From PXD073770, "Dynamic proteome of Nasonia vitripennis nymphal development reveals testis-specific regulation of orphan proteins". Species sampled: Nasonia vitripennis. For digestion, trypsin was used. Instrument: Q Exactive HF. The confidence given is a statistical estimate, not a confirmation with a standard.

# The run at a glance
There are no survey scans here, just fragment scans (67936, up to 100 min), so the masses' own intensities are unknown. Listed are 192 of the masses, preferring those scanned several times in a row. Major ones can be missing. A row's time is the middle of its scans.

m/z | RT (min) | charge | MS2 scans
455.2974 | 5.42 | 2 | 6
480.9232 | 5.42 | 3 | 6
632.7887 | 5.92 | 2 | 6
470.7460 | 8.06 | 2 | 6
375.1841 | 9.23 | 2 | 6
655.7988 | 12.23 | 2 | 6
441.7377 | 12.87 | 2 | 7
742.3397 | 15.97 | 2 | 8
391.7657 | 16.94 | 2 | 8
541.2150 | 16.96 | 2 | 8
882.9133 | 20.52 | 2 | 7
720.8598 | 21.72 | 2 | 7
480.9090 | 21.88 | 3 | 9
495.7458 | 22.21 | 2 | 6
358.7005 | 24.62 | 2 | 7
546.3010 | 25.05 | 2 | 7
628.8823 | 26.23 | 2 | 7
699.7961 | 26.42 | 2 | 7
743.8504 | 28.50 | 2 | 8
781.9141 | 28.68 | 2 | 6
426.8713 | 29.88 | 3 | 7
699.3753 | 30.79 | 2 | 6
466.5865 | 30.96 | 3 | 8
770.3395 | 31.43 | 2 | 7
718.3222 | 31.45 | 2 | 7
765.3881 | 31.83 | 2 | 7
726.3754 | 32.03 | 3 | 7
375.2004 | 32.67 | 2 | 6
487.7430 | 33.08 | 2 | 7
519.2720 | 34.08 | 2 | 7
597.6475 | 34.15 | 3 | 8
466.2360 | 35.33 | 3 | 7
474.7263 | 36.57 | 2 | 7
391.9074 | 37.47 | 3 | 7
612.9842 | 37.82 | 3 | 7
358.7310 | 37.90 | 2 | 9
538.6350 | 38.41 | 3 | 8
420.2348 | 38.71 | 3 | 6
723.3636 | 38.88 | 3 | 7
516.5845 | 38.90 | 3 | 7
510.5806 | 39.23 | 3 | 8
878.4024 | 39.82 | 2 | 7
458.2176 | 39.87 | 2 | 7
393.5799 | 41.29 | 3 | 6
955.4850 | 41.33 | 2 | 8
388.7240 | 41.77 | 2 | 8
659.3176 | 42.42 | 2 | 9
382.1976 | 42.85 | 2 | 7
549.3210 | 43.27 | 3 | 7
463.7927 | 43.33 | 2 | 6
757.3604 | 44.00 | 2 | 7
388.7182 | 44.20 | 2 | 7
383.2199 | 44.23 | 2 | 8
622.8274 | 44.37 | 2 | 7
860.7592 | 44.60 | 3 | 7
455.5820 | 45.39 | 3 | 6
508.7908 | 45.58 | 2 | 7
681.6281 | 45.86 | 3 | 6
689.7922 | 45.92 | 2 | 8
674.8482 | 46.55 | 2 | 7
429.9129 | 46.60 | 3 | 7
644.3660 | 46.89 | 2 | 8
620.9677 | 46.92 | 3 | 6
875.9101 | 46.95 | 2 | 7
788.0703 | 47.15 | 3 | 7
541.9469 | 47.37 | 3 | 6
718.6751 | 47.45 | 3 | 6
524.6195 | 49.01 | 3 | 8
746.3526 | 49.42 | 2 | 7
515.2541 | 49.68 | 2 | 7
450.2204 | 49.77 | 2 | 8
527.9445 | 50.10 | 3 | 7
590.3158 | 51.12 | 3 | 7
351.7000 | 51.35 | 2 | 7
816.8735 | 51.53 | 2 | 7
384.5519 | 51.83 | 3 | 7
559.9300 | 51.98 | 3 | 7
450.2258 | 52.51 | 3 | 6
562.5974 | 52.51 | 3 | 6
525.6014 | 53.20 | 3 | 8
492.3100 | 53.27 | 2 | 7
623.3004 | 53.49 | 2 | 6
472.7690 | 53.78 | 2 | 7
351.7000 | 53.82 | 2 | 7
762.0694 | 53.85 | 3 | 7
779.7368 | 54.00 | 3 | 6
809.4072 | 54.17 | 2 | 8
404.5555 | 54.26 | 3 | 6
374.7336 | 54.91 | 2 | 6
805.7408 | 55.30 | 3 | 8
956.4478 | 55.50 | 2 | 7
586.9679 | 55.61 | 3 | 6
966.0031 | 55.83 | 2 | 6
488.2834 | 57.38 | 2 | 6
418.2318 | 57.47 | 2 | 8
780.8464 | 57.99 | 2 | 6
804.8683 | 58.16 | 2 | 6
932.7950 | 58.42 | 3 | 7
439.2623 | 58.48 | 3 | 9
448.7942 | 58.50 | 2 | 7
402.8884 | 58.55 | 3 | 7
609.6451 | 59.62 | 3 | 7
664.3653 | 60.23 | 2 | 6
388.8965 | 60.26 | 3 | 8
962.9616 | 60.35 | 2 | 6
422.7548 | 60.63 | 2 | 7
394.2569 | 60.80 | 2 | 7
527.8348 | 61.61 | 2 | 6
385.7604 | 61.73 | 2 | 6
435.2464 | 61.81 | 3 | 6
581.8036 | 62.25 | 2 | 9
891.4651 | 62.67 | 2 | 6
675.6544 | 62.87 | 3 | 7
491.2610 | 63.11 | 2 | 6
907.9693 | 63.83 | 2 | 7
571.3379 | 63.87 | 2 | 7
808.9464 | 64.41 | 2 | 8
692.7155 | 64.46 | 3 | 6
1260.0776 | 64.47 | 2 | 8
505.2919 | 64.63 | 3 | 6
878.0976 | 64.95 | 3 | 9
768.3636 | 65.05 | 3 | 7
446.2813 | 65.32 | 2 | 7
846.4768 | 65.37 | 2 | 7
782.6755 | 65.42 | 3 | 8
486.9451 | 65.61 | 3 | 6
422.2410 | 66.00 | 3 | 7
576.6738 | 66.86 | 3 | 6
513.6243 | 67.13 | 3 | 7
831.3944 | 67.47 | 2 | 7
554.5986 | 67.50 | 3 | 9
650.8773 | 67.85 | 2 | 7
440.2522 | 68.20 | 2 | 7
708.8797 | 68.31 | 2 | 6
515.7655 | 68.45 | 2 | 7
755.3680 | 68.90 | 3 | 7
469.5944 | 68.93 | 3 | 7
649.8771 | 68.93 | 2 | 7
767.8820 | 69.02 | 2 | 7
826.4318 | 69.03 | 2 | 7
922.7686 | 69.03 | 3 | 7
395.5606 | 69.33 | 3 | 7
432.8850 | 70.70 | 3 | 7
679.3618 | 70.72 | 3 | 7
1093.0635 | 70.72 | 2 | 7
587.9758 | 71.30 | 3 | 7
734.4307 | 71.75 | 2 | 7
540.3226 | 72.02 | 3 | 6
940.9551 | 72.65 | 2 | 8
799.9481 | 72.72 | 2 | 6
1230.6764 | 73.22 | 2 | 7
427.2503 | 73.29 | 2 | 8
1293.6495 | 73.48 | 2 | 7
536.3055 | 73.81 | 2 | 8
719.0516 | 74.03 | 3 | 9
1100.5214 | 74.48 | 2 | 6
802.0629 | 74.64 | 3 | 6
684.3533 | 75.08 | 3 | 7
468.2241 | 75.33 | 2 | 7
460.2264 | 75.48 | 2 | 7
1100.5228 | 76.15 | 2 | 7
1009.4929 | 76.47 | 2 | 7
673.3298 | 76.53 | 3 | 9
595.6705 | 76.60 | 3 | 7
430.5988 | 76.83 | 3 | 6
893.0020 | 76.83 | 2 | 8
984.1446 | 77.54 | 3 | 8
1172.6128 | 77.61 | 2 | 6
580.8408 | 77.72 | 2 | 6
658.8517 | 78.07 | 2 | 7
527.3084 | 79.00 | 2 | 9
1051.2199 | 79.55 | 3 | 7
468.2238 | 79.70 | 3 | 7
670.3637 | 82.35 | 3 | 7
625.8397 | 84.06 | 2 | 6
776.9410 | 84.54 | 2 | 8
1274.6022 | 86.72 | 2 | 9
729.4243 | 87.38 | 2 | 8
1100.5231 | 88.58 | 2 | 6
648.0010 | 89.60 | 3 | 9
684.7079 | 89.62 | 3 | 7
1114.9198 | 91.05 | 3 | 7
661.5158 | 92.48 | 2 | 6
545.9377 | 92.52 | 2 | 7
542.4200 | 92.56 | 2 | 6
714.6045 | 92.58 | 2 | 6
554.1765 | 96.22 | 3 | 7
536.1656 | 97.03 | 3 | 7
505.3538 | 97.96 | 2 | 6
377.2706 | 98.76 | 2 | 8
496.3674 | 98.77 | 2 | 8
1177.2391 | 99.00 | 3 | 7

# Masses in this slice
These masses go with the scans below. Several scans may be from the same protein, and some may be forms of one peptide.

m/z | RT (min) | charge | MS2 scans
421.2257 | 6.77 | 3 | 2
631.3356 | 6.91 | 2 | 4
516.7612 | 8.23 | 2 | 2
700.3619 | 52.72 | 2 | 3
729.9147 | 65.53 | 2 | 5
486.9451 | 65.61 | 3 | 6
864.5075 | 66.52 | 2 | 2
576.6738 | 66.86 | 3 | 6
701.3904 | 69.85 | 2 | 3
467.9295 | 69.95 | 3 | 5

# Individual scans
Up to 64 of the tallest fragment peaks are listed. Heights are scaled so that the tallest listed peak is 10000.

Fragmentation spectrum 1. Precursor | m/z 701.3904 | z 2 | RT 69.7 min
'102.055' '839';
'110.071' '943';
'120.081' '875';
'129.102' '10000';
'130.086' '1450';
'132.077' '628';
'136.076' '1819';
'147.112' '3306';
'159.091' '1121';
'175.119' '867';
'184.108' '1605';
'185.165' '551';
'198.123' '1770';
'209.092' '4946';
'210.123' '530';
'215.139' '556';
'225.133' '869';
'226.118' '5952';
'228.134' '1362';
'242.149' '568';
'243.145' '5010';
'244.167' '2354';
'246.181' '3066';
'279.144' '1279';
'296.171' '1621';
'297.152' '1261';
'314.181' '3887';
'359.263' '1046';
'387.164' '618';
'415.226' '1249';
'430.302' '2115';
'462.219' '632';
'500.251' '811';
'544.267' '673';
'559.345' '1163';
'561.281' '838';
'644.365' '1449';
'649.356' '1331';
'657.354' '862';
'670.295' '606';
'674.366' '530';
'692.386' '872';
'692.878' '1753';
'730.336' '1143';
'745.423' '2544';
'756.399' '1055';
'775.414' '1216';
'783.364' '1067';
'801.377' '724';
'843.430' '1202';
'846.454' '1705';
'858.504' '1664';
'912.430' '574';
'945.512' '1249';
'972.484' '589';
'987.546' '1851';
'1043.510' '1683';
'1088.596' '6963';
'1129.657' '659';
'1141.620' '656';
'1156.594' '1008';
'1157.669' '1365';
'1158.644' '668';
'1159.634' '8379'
Fragment ions:
147.11 y1 +K
246.18 y2 +V
359.26 y3 +I
430.30 y4 +A
559.35 y5 +E
745.42 y6 +W
858.50 y7 +L
987.55 y8 +E
1088.60 y9 +T
1159.63 y10 +A
644.37 y11(2+) +K
243.15 b2 +NK
314.18 b3 +A
415.23 b4 +T
544.27 b5 +E
657.35 b6 +L
843.43 b7 +W
972.48 b8 +E
1043.51 b9 +A
1156.59 b10 +I
129.10 y1-18
130.09 y1-17
1141.62 y10-18
225.13 b2-18
226.12 b2-17
296.17 b3-18
297.15 b3-17
692.39 prec-18(2+)
692.88 prec-17(2+)
387.16 internal WEA
500.25 internal LWEA
102.06 imm. E
159.09 imm. W
First choice: NKATELWEAIVK, probability 99%
Probable second peptide in the scan: VNHGFDIESTGVATIVDAEK, 3+, precursor 701.35. Ions: y4 462.22, b6 670.30, y6 674.37, y7 775.41, y8 846.45

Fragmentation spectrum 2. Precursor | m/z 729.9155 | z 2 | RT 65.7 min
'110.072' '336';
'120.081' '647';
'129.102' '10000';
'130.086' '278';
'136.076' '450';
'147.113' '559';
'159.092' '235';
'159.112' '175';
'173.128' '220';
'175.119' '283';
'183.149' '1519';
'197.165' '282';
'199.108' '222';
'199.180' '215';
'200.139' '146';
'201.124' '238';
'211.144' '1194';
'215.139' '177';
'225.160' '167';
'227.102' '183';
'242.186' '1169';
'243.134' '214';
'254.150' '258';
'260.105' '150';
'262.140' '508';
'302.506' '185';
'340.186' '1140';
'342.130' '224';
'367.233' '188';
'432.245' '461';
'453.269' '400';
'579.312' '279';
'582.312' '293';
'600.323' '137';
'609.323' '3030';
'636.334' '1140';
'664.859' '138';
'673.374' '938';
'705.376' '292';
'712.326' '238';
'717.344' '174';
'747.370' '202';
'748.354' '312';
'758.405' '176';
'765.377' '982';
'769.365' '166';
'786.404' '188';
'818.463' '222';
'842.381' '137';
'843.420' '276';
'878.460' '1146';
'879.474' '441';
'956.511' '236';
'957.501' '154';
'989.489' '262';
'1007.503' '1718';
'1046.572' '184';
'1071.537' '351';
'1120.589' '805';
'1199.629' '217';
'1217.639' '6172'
Fragment ions:
147.11 y1 +K
262.14 y2 +D
432.25 y4 +GI
579.31 y5 +F
636.33 y6 +G
765.38 y7 +E
878.46 y8 +I
1007.50 y9 +E
1120.59 y10 +L
1217.64 y11 +P
609.32 y11(2+)
673.37 y12(2+) +K
242.19 b2 +IK
129.10 y1-18
130.09 y1-17
747.37 y7-18
748.35 y7-17
989.49 y9-18
1199.63 y11-18
600.32 y11-18(2+)
664.86 y12-17(2+)
225.16 b2-17
183.15 internal PL-28
211.14 internal PL
215.14 internal LE-28
243.13 internal LE
340.19 internal PLE
453.27 internal PLEI
582.31 internal PLEIE
120.08 imm. F
First choice: IKPLEIEGFGIDK, probability 99%

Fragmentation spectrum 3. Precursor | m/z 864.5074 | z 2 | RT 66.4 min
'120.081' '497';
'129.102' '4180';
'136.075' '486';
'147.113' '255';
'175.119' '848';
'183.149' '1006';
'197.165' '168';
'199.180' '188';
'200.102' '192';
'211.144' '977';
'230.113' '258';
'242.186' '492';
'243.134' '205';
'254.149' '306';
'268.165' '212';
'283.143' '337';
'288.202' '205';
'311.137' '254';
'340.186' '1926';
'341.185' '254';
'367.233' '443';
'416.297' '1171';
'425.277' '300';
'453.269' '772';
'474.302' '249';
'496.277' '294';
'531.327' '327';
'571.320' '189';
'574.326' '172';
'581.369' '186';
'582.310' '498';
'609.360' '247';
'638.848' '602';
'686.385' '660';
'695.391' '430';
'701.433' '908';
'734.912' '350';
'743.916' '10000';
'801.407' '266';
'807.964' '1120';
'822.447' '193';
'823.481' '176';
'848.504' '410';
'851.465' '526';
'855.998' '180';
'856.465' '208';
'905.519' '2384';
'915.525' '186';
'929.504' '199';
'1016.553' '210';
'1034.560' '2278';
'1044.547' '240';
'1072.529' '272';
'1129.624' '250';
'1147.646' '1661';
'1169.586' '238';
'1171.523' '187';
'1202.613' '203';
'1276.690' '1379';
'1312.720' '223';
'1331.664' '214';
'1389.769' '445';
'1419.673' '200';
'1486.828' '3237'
Compared with scan 2, the neutral mass is about 269.18 Da heavier. Shared peaks include scan 2's b2. Moved by the same mass: scan 2's y1 to 416.30 (y3 here), y2 to 531.33 (y4 here), y4 to 701.43 (y6 here), y5 to 848.50 (y7 here), y6 to 905.52 (y8 here).
Fragment ions:
175.12 y1 +R
288.20 y2 +L
416.30 y3 +K
531.33 y4 +D
701.43 y6 +GI
848.50 y7 +F
905.52 y8 +G
453.27 y8(2+)
1034.56 y9 +E
1147.65 y10 +I
574.33 y10(2+)
1276.69 y11 +E
638.85 y11(2+)
1389.77 y12 +L
695.39 y12(2+)
1486.83 y13 +P
743.92 y13(2+)
807.96 y14(2+) +K
242.19 b2 +IK
581.37 b5 +PLE
1312.72 b12
1016.55 y9-18
1129.62 y10-18
686.39 y12-18(2+)
734.91 y13-18(2+)
856.00 prec-17(2+)
183.15 internal PL-28
211.14 internal PL
243.13 internal LE
340.19 internal PLE
582.31 internal PLEIE
120.08 imm. F
First choice: IKPLEIEGFGIDKLR, probability 99%

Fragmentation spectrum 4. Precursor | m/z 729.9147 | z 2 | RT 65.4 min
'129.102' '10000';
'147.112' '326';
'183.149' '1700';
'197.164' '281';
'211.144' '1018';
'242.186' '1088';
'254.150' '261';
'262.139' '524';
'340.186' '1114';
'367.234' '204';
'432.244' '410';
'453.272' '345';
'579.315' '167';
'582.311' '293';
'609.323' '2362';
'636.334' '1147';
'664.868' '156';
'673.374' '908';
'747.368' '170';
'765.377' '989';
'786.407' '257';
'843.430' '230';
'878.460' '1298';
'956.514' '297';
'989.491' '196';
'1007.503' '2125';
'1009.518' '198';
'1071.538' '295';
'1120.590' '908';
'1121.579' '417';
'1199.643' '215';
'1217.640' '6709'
The same precursor as scan 2 and at about the same time. Shared peaks include scan 2's y6, y7, y8, y9, y10, y11, y11(2+) and y12(2+).
Fragment ions:
147.11 y1 +K
262.14 y2 +D
432.24 y4 +GI
579.32 y5 +F
636.33 y6 +G
765.38 y7 +E
878.46 y8 +I
1007.50 y9 +E
1120.59 y10 +L
1217.64 y11 +P
609.32 y11(2+)
673.37 y12(2+) +K
242.19 b2 +IK
129.10 y1-18
747.37 y7-18
989.49 y9-18
183.15 internal PL-28
211.14 internal PL
340.19 internal PLE
453.27 internal PLEI
582.31 internal PLEIE
First choice: IKPLEIEGFGIDK, probability 99%

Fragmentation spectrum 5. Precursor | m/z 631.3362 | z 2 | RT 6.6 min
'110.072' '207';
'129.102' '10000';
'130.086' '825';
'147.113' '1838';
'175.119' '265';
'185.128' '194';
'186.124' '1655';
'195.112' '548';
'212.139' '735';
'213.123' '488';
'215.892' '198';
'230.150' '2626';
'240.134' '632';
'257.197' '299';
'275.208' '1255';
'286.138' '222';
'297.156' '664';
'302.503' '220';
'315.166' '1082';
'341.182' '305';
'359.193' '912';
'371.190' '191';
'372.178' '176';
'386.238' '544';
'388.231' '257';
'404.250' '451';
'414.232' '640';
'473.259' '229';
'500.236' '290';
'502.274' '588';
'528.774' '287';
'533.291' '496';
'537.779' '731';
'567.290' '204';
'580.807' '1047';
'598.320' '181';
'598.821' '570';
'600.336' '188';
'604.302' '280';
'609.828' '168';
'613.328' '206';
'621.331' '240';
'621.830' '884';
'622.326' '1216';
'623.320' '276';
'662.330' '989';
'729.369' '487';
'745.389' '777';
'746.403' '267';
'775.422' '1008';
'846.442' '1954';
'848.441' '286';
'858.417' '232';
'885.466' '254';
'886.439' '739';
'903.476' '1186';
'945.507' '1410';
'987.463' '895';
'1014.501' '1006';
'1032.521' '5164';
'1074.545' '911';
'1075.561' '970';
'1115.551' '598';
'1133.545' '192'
Fragment ions:
147.11 y1 +K
275.21 y2 +K
404.25 y3 +E
533.29 y4 +E
662.33 y5 +E
775.42 y6 +L
903.48 y7 +Q
1032.52 y8 +E
580.81 y9(2+) +K
230.15 b2 +TK
359.19 b3 +E
600.34 b5 +QL
729.37 b6 +E
858.42 b7 +E
987.46 b8 +E
1115.55 b9 +K
129.10 y1-18
130.09 y1-17
257.20 y2-18
386.24 y3-18
885.47 y7-18
886.44 y7-17
1014.50 y8-18
212.14 b2-18
213.12 b2-17
341.18 b3-18
622.33 prec-18(2+)
371.19 internal EQL
372.18 internal LEE
500.24 internal EQLE
First choice: TKEQLEEEKK, probability 99%

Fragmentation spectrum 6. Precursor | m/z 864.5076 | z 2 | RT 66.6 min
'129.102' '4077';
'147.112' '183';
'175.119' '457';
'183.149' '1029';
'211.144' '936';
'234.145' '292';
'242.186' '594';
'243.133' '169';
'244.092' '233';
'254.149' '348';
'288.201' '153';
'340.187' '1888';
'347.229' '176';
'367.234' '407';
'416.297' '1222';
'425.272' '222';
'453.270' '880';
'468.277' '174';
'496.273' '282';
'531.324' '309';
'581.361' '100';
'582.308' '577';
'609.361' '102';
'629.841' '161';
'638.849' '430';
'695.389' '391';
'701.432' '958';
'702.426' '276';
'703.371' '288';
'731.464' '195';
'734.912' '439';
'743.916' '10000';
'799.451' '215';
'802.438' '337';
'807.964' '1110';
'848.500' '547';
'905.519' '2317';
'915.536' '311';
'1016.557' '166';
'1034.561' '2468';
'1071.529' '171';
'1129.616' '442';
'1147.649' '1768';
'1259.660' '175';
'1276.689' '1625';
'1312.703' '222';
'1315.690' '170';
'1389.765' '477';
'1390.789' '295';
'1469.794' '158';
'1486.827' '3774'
Same precursor as scan 3 and at about the same time. Recurring here: scan 3's y10, y11, y11(2+), y12, y12(2+), y13, y13(2+) and y14(2+).
Fragment ions:
175.12 y1 +R
288.20 y2 +L
416.30 y3 +K
531.32 y4 +D
701.43 y6 +GI
848.50 y7 +F
905.52 y8 +G
1034.56 y9 +E
1147.65 y10 +I
1276.69 y11 +E
638.85 y11(2+)
1389.77 y12 +L
695.39 y12(2+)
1486.83 y13 +P
743.92 y13(2+)
807.96 y14(2+) +K
242.19 b2 +IK
581.36 b5 +PLE
1312.70 b12
1016.56 y9-18
1259.66 y11-17
629.84 y11-18(2+)
1469.79 y13-17
734.91 y13-18(2+)
799.45 y14-17(2+)
183.15 internal PL-28
211.14 internal PL
243.13 internal LE
340.19 internal PLE
453.27 internal PLEI
582.31 internal PLEIE
First choice: IKPLEIEGFGIDKLR, probability 99%

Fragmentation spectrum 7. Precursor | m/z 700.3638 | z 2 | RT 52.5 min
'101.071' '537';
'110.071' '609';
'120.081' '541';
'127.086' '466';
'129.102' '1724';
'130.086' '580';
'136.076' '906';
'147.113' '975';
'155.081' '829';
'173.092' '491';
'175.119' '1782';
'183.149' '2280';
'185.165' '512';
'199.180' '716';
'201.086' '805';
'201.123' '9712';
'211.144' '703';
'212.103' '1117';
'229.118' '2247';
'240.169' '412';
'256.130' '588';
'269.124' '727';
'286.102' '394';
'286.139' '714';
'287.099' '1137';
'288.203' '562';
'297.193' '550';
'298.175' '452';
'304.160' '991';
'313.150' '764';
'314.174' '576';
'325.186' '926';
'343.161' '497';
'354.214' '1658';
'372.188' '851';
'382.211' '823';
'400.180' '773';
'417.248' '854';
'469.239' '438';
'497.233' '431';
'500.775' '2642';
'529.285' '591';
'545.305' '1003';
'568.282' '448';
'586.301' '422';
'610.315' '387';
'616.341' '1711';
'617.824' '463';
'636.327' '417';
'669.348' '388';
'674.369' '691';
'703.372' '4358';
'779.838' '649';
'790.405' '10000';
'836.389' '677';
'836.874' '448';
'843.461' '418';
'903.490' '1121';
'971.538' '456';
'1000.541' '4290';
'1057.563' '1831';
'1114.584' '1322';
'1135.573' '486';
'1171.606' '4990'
Fragment ions:
175.12 y1 +R
304.16 y2 +E
417.25 y3 +L
545.31 y4 +Q
616.34 y5 +A
703.37 y6 +S
790.41 y7 +S
903.49 y8 +I
1000.54 y9 +P
500.78 y9(2+)
1057.56 y10 +G
529.29 y10(2+)
1114.58 y11 +G
1171.61 y12 +G
586.30 y12(2+)
229.12 b2 +DI
286.14 b3 +G
343.16 b4 +G
400.18 b5 +G
497.23 b6 +P
610.32 b7 +I
201.12 a2
372.19 a5
469.24 a6
127.09 internal GP-28
155.08 internal GP
183.15 internal PI-28
211.14 internal PI
212.10 internal GGP
269.12 internal GGGP
298.18 internal PIS
325.19 internal GGPI
101.07 imm. Q
First choice: DIGGGPISSAQLER, probability 99%

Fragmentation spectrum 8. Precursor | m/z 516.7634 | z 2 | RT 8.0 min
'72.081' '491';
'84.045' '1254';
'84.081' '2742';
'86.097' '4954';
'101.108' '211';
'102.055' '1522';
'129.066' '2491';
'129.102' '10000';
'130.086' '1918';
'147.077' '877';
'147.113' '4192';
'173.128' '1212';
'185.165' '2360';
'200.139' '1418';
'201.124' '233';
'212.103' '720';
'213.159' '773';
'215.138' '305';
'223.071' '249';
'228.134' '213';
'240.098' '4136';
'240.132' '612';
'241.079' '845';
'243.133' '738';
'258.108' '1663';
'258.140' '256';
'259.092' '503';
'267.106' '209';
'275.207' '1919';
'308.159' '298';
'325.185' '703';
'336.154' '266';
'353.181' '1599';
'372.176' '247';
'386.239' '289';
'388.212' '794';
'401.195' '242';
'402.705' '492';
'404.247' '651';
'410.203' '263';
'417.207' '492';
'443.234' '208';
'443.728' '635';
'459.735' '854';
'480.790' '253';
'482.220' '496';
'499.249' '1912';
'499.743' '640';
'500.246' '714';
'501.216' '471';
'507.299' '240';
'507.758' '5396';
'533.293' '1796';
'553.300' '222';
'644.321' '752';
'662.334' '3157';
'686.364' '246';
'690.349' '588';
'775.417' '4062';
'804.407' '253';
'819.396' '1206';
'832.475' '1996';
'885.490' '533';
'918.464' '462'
Against scan 5, this peptide measures about 229.15 Da lighter. Shared peaks include scan 5's y1, y2, y3, y4, y5 and y6.
Fragment ions:
147.11 y1 +K
275.21 y2 +K
404.25 y3 +E
533.29 y4 +E
662.33 y5 +E
775.42 y6 +L
388.21 y6(2+)
258.11 b2 +EQ
129.10 y1-18
130.09 y1-17
386.24 y3-18
644.32 y5-18
443.23 y7-18(2+)
443.73 y7-17(2+)
240.10 b2-18
241.08 b2-17
353.18 b3-18
482.22 b4-18
102.06 a1
507.76 prec-18(2+)
215.14 internal LE-28
243.13 internal LE
259.09 internal EE
372.18 internal LEE
501.22 internal LEEE
84.05 imm. E-18
84.08 imm. K-17
86.10 imm. L/I
101.11 imm. K
First choice: EQLEEEKK, probability 99%

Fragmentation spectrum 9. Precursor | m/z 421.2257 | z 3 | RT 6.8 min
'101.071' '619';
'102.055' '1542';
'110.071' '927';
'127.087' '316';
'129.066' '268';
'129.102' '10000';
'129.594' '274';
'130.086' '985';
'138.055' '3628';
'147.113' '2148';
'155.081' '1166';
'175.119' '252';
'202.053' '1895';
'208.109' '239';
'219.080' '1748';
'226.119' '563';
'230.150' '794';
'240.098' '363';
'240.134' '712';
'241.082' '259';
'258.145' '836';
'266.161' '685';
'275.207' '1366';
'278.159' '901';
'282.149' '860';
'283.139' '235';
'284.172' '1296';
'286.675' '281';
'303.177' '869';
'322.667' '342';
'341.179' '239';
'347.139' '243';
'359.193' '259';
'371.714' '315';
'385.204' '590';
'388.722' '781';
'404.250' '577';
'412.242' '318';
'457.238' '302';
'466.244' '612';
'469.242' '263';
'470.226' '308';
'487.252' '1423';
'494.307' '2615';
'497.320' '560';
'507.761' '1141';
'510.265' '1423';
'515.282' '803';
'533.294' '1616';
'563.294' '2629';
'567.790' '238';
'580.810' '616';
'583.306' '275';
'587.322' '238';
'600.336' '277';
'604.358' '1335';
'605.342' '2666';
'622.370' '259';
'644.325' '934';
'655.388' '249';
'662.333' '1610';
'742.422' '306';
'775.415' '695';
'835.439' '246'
The same neutral mass as scan 5, in a different charge state and at about the same time. Shared peaks include scan 5's b5, y1, y2, y3, y4, y5, y6 and y9(2+).
Fragment ions:
147.11 y1 +K
275.21 y2 +K
404.25 y3 +E
533.29 y4 +E
662.33 y5 +E
775.42 y6 +L
580.81 y9(2+) +KEQ
230.15 b2 +TK
359.19 b3 +E
487.25 b4 +Q
600.34 b5 +L
129.10 y1-18
130.09 y1-17
129.59 y2-17(2+)
515.28 y4-18
258.15 y4-18(2+)
644.33 y5-18
322.67 y5-18(2+)
507.76 y8-18(2+)
341.18 b3-18
469.24 b4-18
470.23 b4-17
583.31 b5-17
101.07 imm. Q
102.06 imm. E
First choice: TKEQLEEEKK, probability 99%

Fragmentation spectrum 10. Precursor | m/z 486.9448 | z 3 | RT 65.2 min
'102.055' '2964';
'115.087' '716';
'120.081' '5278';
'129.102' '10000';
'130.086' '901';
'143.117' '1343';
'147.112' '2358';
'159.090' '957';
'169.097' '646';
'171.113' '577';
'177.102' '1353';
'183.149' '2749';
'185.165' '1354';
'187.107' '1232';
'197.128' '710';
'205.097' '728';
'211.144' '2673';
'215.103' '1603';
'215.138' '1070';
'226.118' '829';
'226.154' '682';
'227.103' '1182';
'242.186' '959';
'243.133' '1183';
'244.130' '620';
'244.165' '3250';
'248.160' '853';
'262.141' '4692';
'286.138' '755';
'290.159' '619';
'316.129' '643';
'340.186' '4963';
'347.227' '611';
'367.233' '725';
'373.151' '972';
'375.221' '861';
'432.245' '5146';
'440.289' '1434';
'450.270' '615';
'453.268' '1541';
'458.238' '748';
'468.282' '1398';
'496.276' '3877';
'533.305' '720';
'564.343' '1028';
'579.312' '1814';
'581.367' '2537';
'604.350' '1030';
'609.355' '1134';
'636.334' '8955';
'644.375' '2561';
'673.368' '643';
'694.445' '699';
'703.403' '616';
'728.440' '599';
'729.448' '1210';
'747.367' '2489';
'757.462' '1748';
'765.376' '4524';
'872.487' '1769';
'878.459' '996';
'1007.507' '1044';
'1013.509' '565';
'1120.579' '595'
Same neutral mass as scan 4, at another charge and at about the same time. Shared peaks include scan 4's y4, y5, y6, y7, y8, y9, y10 and y12(2+).
Fragment ions:
147.11 y1 +K
262.14 y2 +D
375.22 y3 +I
432.25 y4 +G
579.31 y5 +F
290.16 y5(2+)
636.33 y6 +G
765.38 y7 +E
878.46 y8 +I
1007.51 y9 +E
1120.58 y10 +L
673.37 y12(2+) +KP
242.19 b2 +IK
581.37 b5 +PLE
694.45 b6 +I
129.10 y1-18
130.09 y1-17
244.13 y2-18
747.37 y7-18
564.34 b5-17
143.12 internal GI-28
171.11 internal GI
177.10 internal GF-28
183.15 internal PL-28
205.10 internal GF
211.14 internal PL
215.14 internal LE-28
226.15 internal KP
243.13 internal LE
286.14 internal GID
340.19 internal PLE
453.27 internal PLEI
468.28 internal KPLE
102.06 imm. E
120.08 imm. F
First choice: IKPLEIEGFGIDK, probability 99%

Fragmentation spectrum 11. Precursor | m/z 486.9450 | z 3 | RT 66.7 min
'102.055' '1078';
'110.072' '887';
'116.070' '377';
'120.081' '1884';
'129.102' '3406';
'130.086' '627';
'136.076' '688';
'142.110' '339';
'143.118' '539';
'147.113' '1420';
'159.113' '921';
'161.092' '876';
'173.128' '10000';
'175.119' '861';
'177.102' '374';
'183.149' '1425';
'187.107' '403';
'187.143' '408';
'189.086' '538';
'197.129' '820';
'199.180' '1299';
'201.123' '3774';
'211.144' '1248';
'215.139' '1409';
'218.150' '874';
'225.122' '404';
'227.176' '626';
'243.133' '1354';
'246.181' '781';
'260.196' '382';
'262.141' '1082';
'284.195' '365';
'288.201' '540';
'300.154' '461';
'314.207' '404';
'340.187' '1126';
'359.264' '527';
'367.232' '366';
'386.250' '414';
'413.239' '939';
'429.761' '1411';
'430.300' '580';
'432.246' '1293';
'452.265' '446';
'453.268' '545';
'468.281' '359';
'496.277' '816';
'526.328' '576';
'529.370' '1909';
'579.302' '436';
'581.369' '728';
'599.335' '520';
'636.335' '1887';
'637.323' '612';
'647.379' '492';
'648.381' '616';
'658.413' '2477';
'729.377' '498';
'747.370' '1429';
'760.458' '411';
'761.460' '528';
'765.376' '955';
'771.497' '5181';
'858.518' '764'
The same precursor as scan 10. Shared peaks include scan 10's b5, y1, y2, y4, y6 and y7.
Fragment ions:
147.11 y1 +K
262.14 y2 +D
432.25 y4 +GI
636.34 y6 +GF
765.38 y7 +E
581.37 b5
129.10 y1-18
130.09 y1-17
747.37 y7-18
218.15 b4-17(2+)
102.06 imm. E
120.08 imm. F
First choice: IKPLEIEGFGIDK, probability 98%

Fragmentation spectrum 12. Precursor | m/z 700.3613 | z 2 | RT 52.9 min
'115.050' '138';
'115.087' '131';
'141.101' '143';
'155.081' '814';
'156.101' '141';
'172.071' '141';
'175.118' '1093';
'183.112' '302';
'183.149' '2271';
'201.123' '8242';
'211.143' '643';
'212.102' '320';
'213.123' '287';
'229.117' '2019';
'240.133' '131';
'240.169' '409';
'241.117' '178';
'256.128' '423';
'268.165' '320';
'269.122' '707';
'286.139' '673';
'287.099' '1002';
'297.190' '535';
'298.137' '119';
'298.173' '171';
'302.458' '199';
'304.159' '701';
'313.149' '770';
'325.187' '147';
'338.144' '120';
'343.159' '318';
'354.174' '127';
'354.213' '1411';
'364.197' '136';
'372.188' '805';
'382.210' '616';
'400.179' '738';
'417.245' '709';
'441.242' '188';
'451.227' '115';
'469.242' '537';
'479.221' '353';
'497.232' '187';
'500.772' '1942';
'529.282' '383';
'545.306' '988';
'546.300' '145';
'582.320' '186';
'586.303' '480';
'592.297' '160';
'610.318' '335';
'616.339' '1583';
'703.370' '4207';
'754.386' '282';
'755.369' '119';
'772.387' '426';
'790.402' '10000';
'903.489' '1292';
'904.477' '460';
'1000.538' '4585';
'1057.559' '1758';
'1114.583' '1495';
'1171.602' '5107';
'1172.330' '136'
Same precursor as scan 7 and at about the same time. Recurring here: scan 7's y8, y9, y9(2+), y10, y10(2+), y11, y12 and y12(2+).
Fragment ions:
175.12 y1 +R
304.16 y2 +E
417.25 y3 +L
545.31 y4 +Q
616.34 y5 +A
703.37 y6 +S
790.40 y7 +S
903.49 y8 +I
1000.54 y9 +P
500.77 y9(2+)
1057.56 y10 +G
529.28 y10(2+)
1114.58 y11 +G
1171.60 y12 +G
586.30 y12(2+)
229.12 b2 +DI
286.14 b3 +G
343.16 b4 +G
400.18 b5 +G
497.23 b6 +P
610.32 b7 +I
772.39 y7-18
479.22 b6-18
201.12 a2
372.19 a5
469.24 a6
582.32 a7
115.05 internal GG
155.08 internal GP
172.07 internal GGG
183.15 internal PI-28
211.14 internal PI
212.10 internal GGP
268.17 internal GPI
269.12 internal GGGP
298.17 internal PIS
325.19 internal GGPI
First choice: DIGGGPISSAQLER, probability 99%

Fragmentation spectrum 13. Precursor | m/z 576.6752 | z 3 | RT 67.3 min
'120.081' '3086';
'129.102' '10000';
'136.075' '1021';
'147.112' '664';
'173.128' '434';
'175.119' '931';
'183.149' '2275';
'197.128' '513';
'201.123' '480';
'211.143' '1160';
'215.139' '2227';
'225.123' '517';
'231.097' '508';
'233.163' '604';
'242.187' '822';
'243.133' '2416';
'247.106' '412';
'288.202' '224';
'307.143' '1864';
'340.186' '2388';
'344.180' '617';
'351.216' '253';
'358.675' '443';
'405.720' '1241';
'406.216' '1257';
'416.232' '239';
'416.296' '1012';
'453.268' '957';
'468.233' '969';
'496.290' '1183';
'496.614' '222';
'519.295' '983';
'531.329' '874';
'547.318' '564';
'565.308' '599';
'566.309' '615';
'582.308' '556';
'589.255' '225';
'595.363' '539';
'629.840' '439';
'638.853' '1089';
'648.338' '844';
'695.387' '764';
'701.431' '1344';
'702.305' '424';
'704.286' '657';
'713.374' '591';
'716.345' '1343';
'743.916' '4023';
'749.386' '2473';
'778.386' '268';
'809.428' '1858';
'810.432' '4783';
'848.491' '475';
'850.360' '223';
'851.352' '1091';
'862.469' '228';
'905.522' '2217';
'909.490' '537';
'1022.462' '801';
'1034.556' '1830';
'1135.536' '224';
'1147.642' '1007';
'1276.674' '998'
The same neutral mass as scan 6, in a different charge state. Recurring here: that scan's y7, y8, y9, y10, y11, y11(2+), y12(2+) and y13(2+).
Fragment ions:
175.12 y1 +R
288.20 y2 +L
416.30 y3 +K
531.33 y4 +D
701.43 y6 +GI
351.22 y6(2+)
848.49 y7 +F
905.52 y8 +G
453.27 y8(2+)
1034.56 y9 +E
1147.64 y10 +I
1276.67 y11 +E
638.85 y11(2+)
695.39 y12(2+) +L
743.92 y13(2+) +P
242.19 b2 +IK
416.23 y7-17(2+)
629.84 y11-18(2+)
648.34 b12-17(2+)
340.19 internal PLE
582.31 internal PLEIE
120.08 imm. F
First choice: IKPLEIEGFGIDKLR, probability 99%

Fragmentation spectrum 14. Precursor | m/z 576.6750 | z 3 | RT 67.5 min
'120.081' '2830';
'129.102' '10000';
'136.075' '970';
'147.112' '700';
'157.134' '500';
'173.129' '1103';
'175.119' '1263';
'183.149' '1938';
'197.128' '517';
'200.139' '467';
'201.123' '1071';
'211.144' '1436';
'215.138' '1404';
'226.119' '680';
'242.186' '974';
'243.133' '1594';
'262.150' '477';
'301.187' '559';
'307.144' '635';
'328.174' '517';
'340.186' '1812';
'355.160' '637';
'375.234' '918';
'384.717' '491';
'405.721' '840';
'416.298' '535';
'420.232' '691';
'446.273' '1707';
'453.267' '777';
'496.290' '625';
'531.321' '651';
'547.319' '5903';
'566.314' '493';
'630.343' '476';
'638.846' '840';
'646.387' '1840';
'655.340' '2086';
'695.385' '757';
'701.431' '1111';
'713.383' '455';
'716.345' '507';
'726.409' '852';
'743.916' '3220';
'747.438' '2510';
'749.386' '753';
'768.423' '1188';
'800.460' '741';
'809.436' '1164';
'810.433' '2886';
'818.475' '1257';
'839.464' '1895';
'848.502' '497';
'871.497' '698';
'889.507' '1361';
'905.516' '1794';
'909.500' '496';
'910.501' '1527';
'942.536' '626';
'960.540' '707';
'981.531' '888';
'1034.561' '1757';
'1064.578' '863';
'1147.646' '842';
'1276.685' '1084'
The same precursor as scan 13 and at about the same time. Shared peaks include scan 13's y8, y8(2+), y9, y10, y11, y11(2+), y12(2+) and y13(2+).
Fragment ions:
175.12 y1 +R
416.30 y3 +KL
531.32 y4 +D
701.43 y6 +GI
848.50 y7 +F
905.52 y8 +G
453.27 y8(2+)
1034.56 y9 +E
1147.65 y10 +I
1276.69 y11 +E
638.85 y11(2+)
695.39 y12(2+) +L
743.92 y13(2+) +P
242.19 b2 +IK
200.14 y3-17(2+)
630.34 y11-17(2+)
340.19 internal PLE
120.08 imm. F
First choice: IKPLEIEGFGIDKLR, probability 98%
Probable second peptide in the scan: KATPQEIAAATVTALSR, 3+, precursor 576.66. Ions: y2 262.15, b3 301.19, y3 375.23, y4 446.27, y5 547.32, y6 646.39, b6 655.34, y7 747.44, b7 768.42, y8 818.48, b8 839.46, y9 889.51, b9 910.50, y10 960.54, b10 981.53

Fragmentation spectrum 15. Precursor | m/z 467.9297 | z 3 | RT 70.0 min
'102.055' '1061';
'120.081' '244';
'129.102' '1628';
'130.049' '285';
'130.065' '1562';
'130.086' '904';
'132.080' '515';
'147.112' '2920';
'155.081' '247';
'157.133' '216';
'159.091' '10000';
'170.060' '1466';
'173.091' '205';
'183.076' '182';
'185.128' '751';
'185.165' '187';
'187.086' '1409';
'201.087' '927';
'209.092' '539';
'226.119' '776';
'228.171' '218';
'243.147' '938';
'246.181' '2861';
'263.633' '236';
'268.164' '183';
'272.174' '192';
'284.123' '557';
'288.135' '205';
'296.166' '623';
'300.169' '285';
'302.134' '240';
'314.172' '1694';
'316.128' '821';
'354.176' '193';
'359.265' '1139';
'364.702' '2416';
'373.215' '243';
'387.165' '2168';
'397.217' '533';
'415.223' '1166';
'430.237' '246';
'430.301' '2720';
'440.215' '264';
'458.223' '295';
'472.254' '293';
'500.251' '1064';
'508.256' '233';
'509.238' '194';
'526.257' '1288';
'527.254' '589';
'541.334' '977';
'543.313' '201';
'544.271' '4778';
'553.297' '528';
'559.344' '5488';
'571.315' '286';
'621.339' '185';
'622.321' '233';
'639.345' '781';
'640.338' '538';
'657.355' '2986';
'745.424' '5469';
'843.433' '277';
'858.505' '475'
Same neutral mass as scan 1, at another charge and at about the same time. Shared peaks include scan 1's b7, y1, y2, y3, y4, y5, y6 and y7.
Fragment ions:
147.11 y1 +K
246.18 y2 +V
359.27 y3 +I
430.30 y4 +A
559.34 y5 +E
745.42 y6 +W
373.22 y6(2+)
858.51 y7 +L
243.15 b2 +NK
544.27 b5 +ATE
657.36 b6 +L
843.43 b7 +W
129.10 y1-18
130.09 y1-17
228.17 y2-18
541.33 y5-18
364.70 y6-17(2+)
571.32 y10-18(2+)
226.12 b2-17
397.22 b4-18
526.26 b5-18
263.63 b5-18(2+)
639.35 b6-18
155.08 internal AT-18
157.13 internal AI-28
173.09 internal AT
183.08 internal EA-18
185.13 internal AI
201.09 internal EA
272.17 internal LW-28
284.12 internal ATE-18
288.14 internal WE-28
300.17 internal LW
302.13 internal ATE
314.17 internal EAI
316.13 internal WE
387.17 internal WEA
500.25 internal LWEA
102.06 imm. E
159.09 imm. W
First choice: NKATELWEAIVK, probability 99%

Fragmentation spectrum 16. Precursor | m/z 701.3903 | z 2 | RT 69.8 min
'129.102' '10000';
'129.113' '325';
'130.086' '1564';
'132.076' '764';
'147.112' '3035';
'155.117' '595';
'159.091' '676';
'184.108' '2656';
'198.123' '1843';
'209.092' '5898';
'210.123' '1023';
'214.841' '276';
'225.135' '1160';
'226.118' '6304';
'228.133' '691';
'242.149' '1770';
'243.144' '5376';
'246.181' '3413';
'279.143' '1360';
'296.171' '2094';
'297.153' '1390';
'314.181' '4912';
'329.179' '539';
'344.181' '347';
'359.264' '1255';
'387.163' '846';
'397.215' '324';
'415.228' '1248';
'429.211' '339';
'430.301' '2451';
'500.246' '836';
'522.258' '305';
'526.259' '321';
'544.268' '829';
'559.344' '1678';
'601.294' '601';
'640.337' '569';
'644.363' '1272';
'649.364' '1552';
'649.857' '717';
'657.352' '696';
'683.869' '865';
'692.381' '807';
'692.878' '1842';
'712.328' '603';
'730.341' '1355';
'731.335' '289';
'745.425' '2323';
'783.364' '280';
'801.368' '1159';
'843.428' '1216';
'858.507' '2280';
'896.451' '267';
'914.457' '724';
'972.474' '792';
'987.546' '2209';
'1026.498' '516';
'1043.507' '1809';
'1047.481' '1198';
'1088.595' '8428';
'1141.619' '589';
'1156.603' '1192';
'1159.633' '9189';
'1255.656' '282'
Same precursor as scan 1 and at about the same time. The peaks in common include that scan's y4, y5, y6, y7, y8, y9, y10 and y11(2+).
Fragment ions:
147.11 y1 +K
246.18 y2 +V
359.26 y3 +I
430.30 y4 +A
559.34 y5 +E
745.43 y6 +W
858.51 y7 +L
987.55 y8 +E
1088.60 y9 +T
1159.63 y10 +A
644.36 y11(2+) +K
243.14 b2 +NK
314.18 b3 +A
415.23 b4 +T
544.27 b5 +E
657.35 b6 +L
329.18 b6(2+)
843.43 b7 +W
972.47 b8 +E
1043.51 b9 +A
522.26 b9(2+)
1156.60 b10 +I
1255.66 b11 +V
129.10 y1-18
130.09 y1-17
1141.62 y10-18
225.14 b2-18
226.12 b2-17
296.17 b3-18
297.15 b3-17
397.22 b4-18
526.26 b5-18
1026.50 b9-17
692.38 prec-18(2+)
692.88 prec-17(2+)
344.18 internal TEL
387.16 internal WEA
429.21 internal ELW
500.25 internal LWEA
159.09 imm. W
First choice: NKATELWEAIVK, probability 99%

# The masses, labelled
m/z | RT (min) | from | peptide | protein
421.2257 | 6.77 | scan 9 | TKEQLEEEKK | Troponin T (A0A7M7QA75)
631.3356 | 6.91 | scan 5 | TKEQLEEEKK | Troponin T (A0A7M7QA75)
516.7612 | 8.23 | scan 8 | EQLEEEKK | Troponin T (A0A7M7QA75)
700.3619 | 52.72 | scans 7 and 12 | DIGGGPISSAQLER | Troponin T (A0A7M7QA75)
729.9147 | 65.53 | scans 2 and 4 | IKPLEIEGFGIDK | Troponin T (A0A7M7QA75)
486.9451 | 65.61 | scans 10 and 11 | IKPLEIEGFGIDK | Troponin T (A0A7M7QA75)
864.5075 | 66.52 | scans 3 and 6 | IKPLEIEGFGIDKLR | Troponin T (A0A7M7QA75)
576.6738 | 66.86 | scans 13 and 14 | IKPLEIEGFGIDKLR | Troponin T (A0A7M7QA75)
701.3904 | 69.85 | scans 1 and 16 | NKATELWEAIVK | Troponin T (A0A7M7QA75)
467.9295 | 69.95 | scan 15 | NKATELWEAIVK | Troponin T (A0A7M7QA75)

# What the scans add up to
- Scans 1, 2, 3, 4, 5, 6, 7, 8, 9, 10, 11, 12, 13, 14, 15 and 16: 6 peptides of Troponin T (A0A7M7QA75). These scans cover residues 188-201, 204-213 and 220-246 of its 435 residues.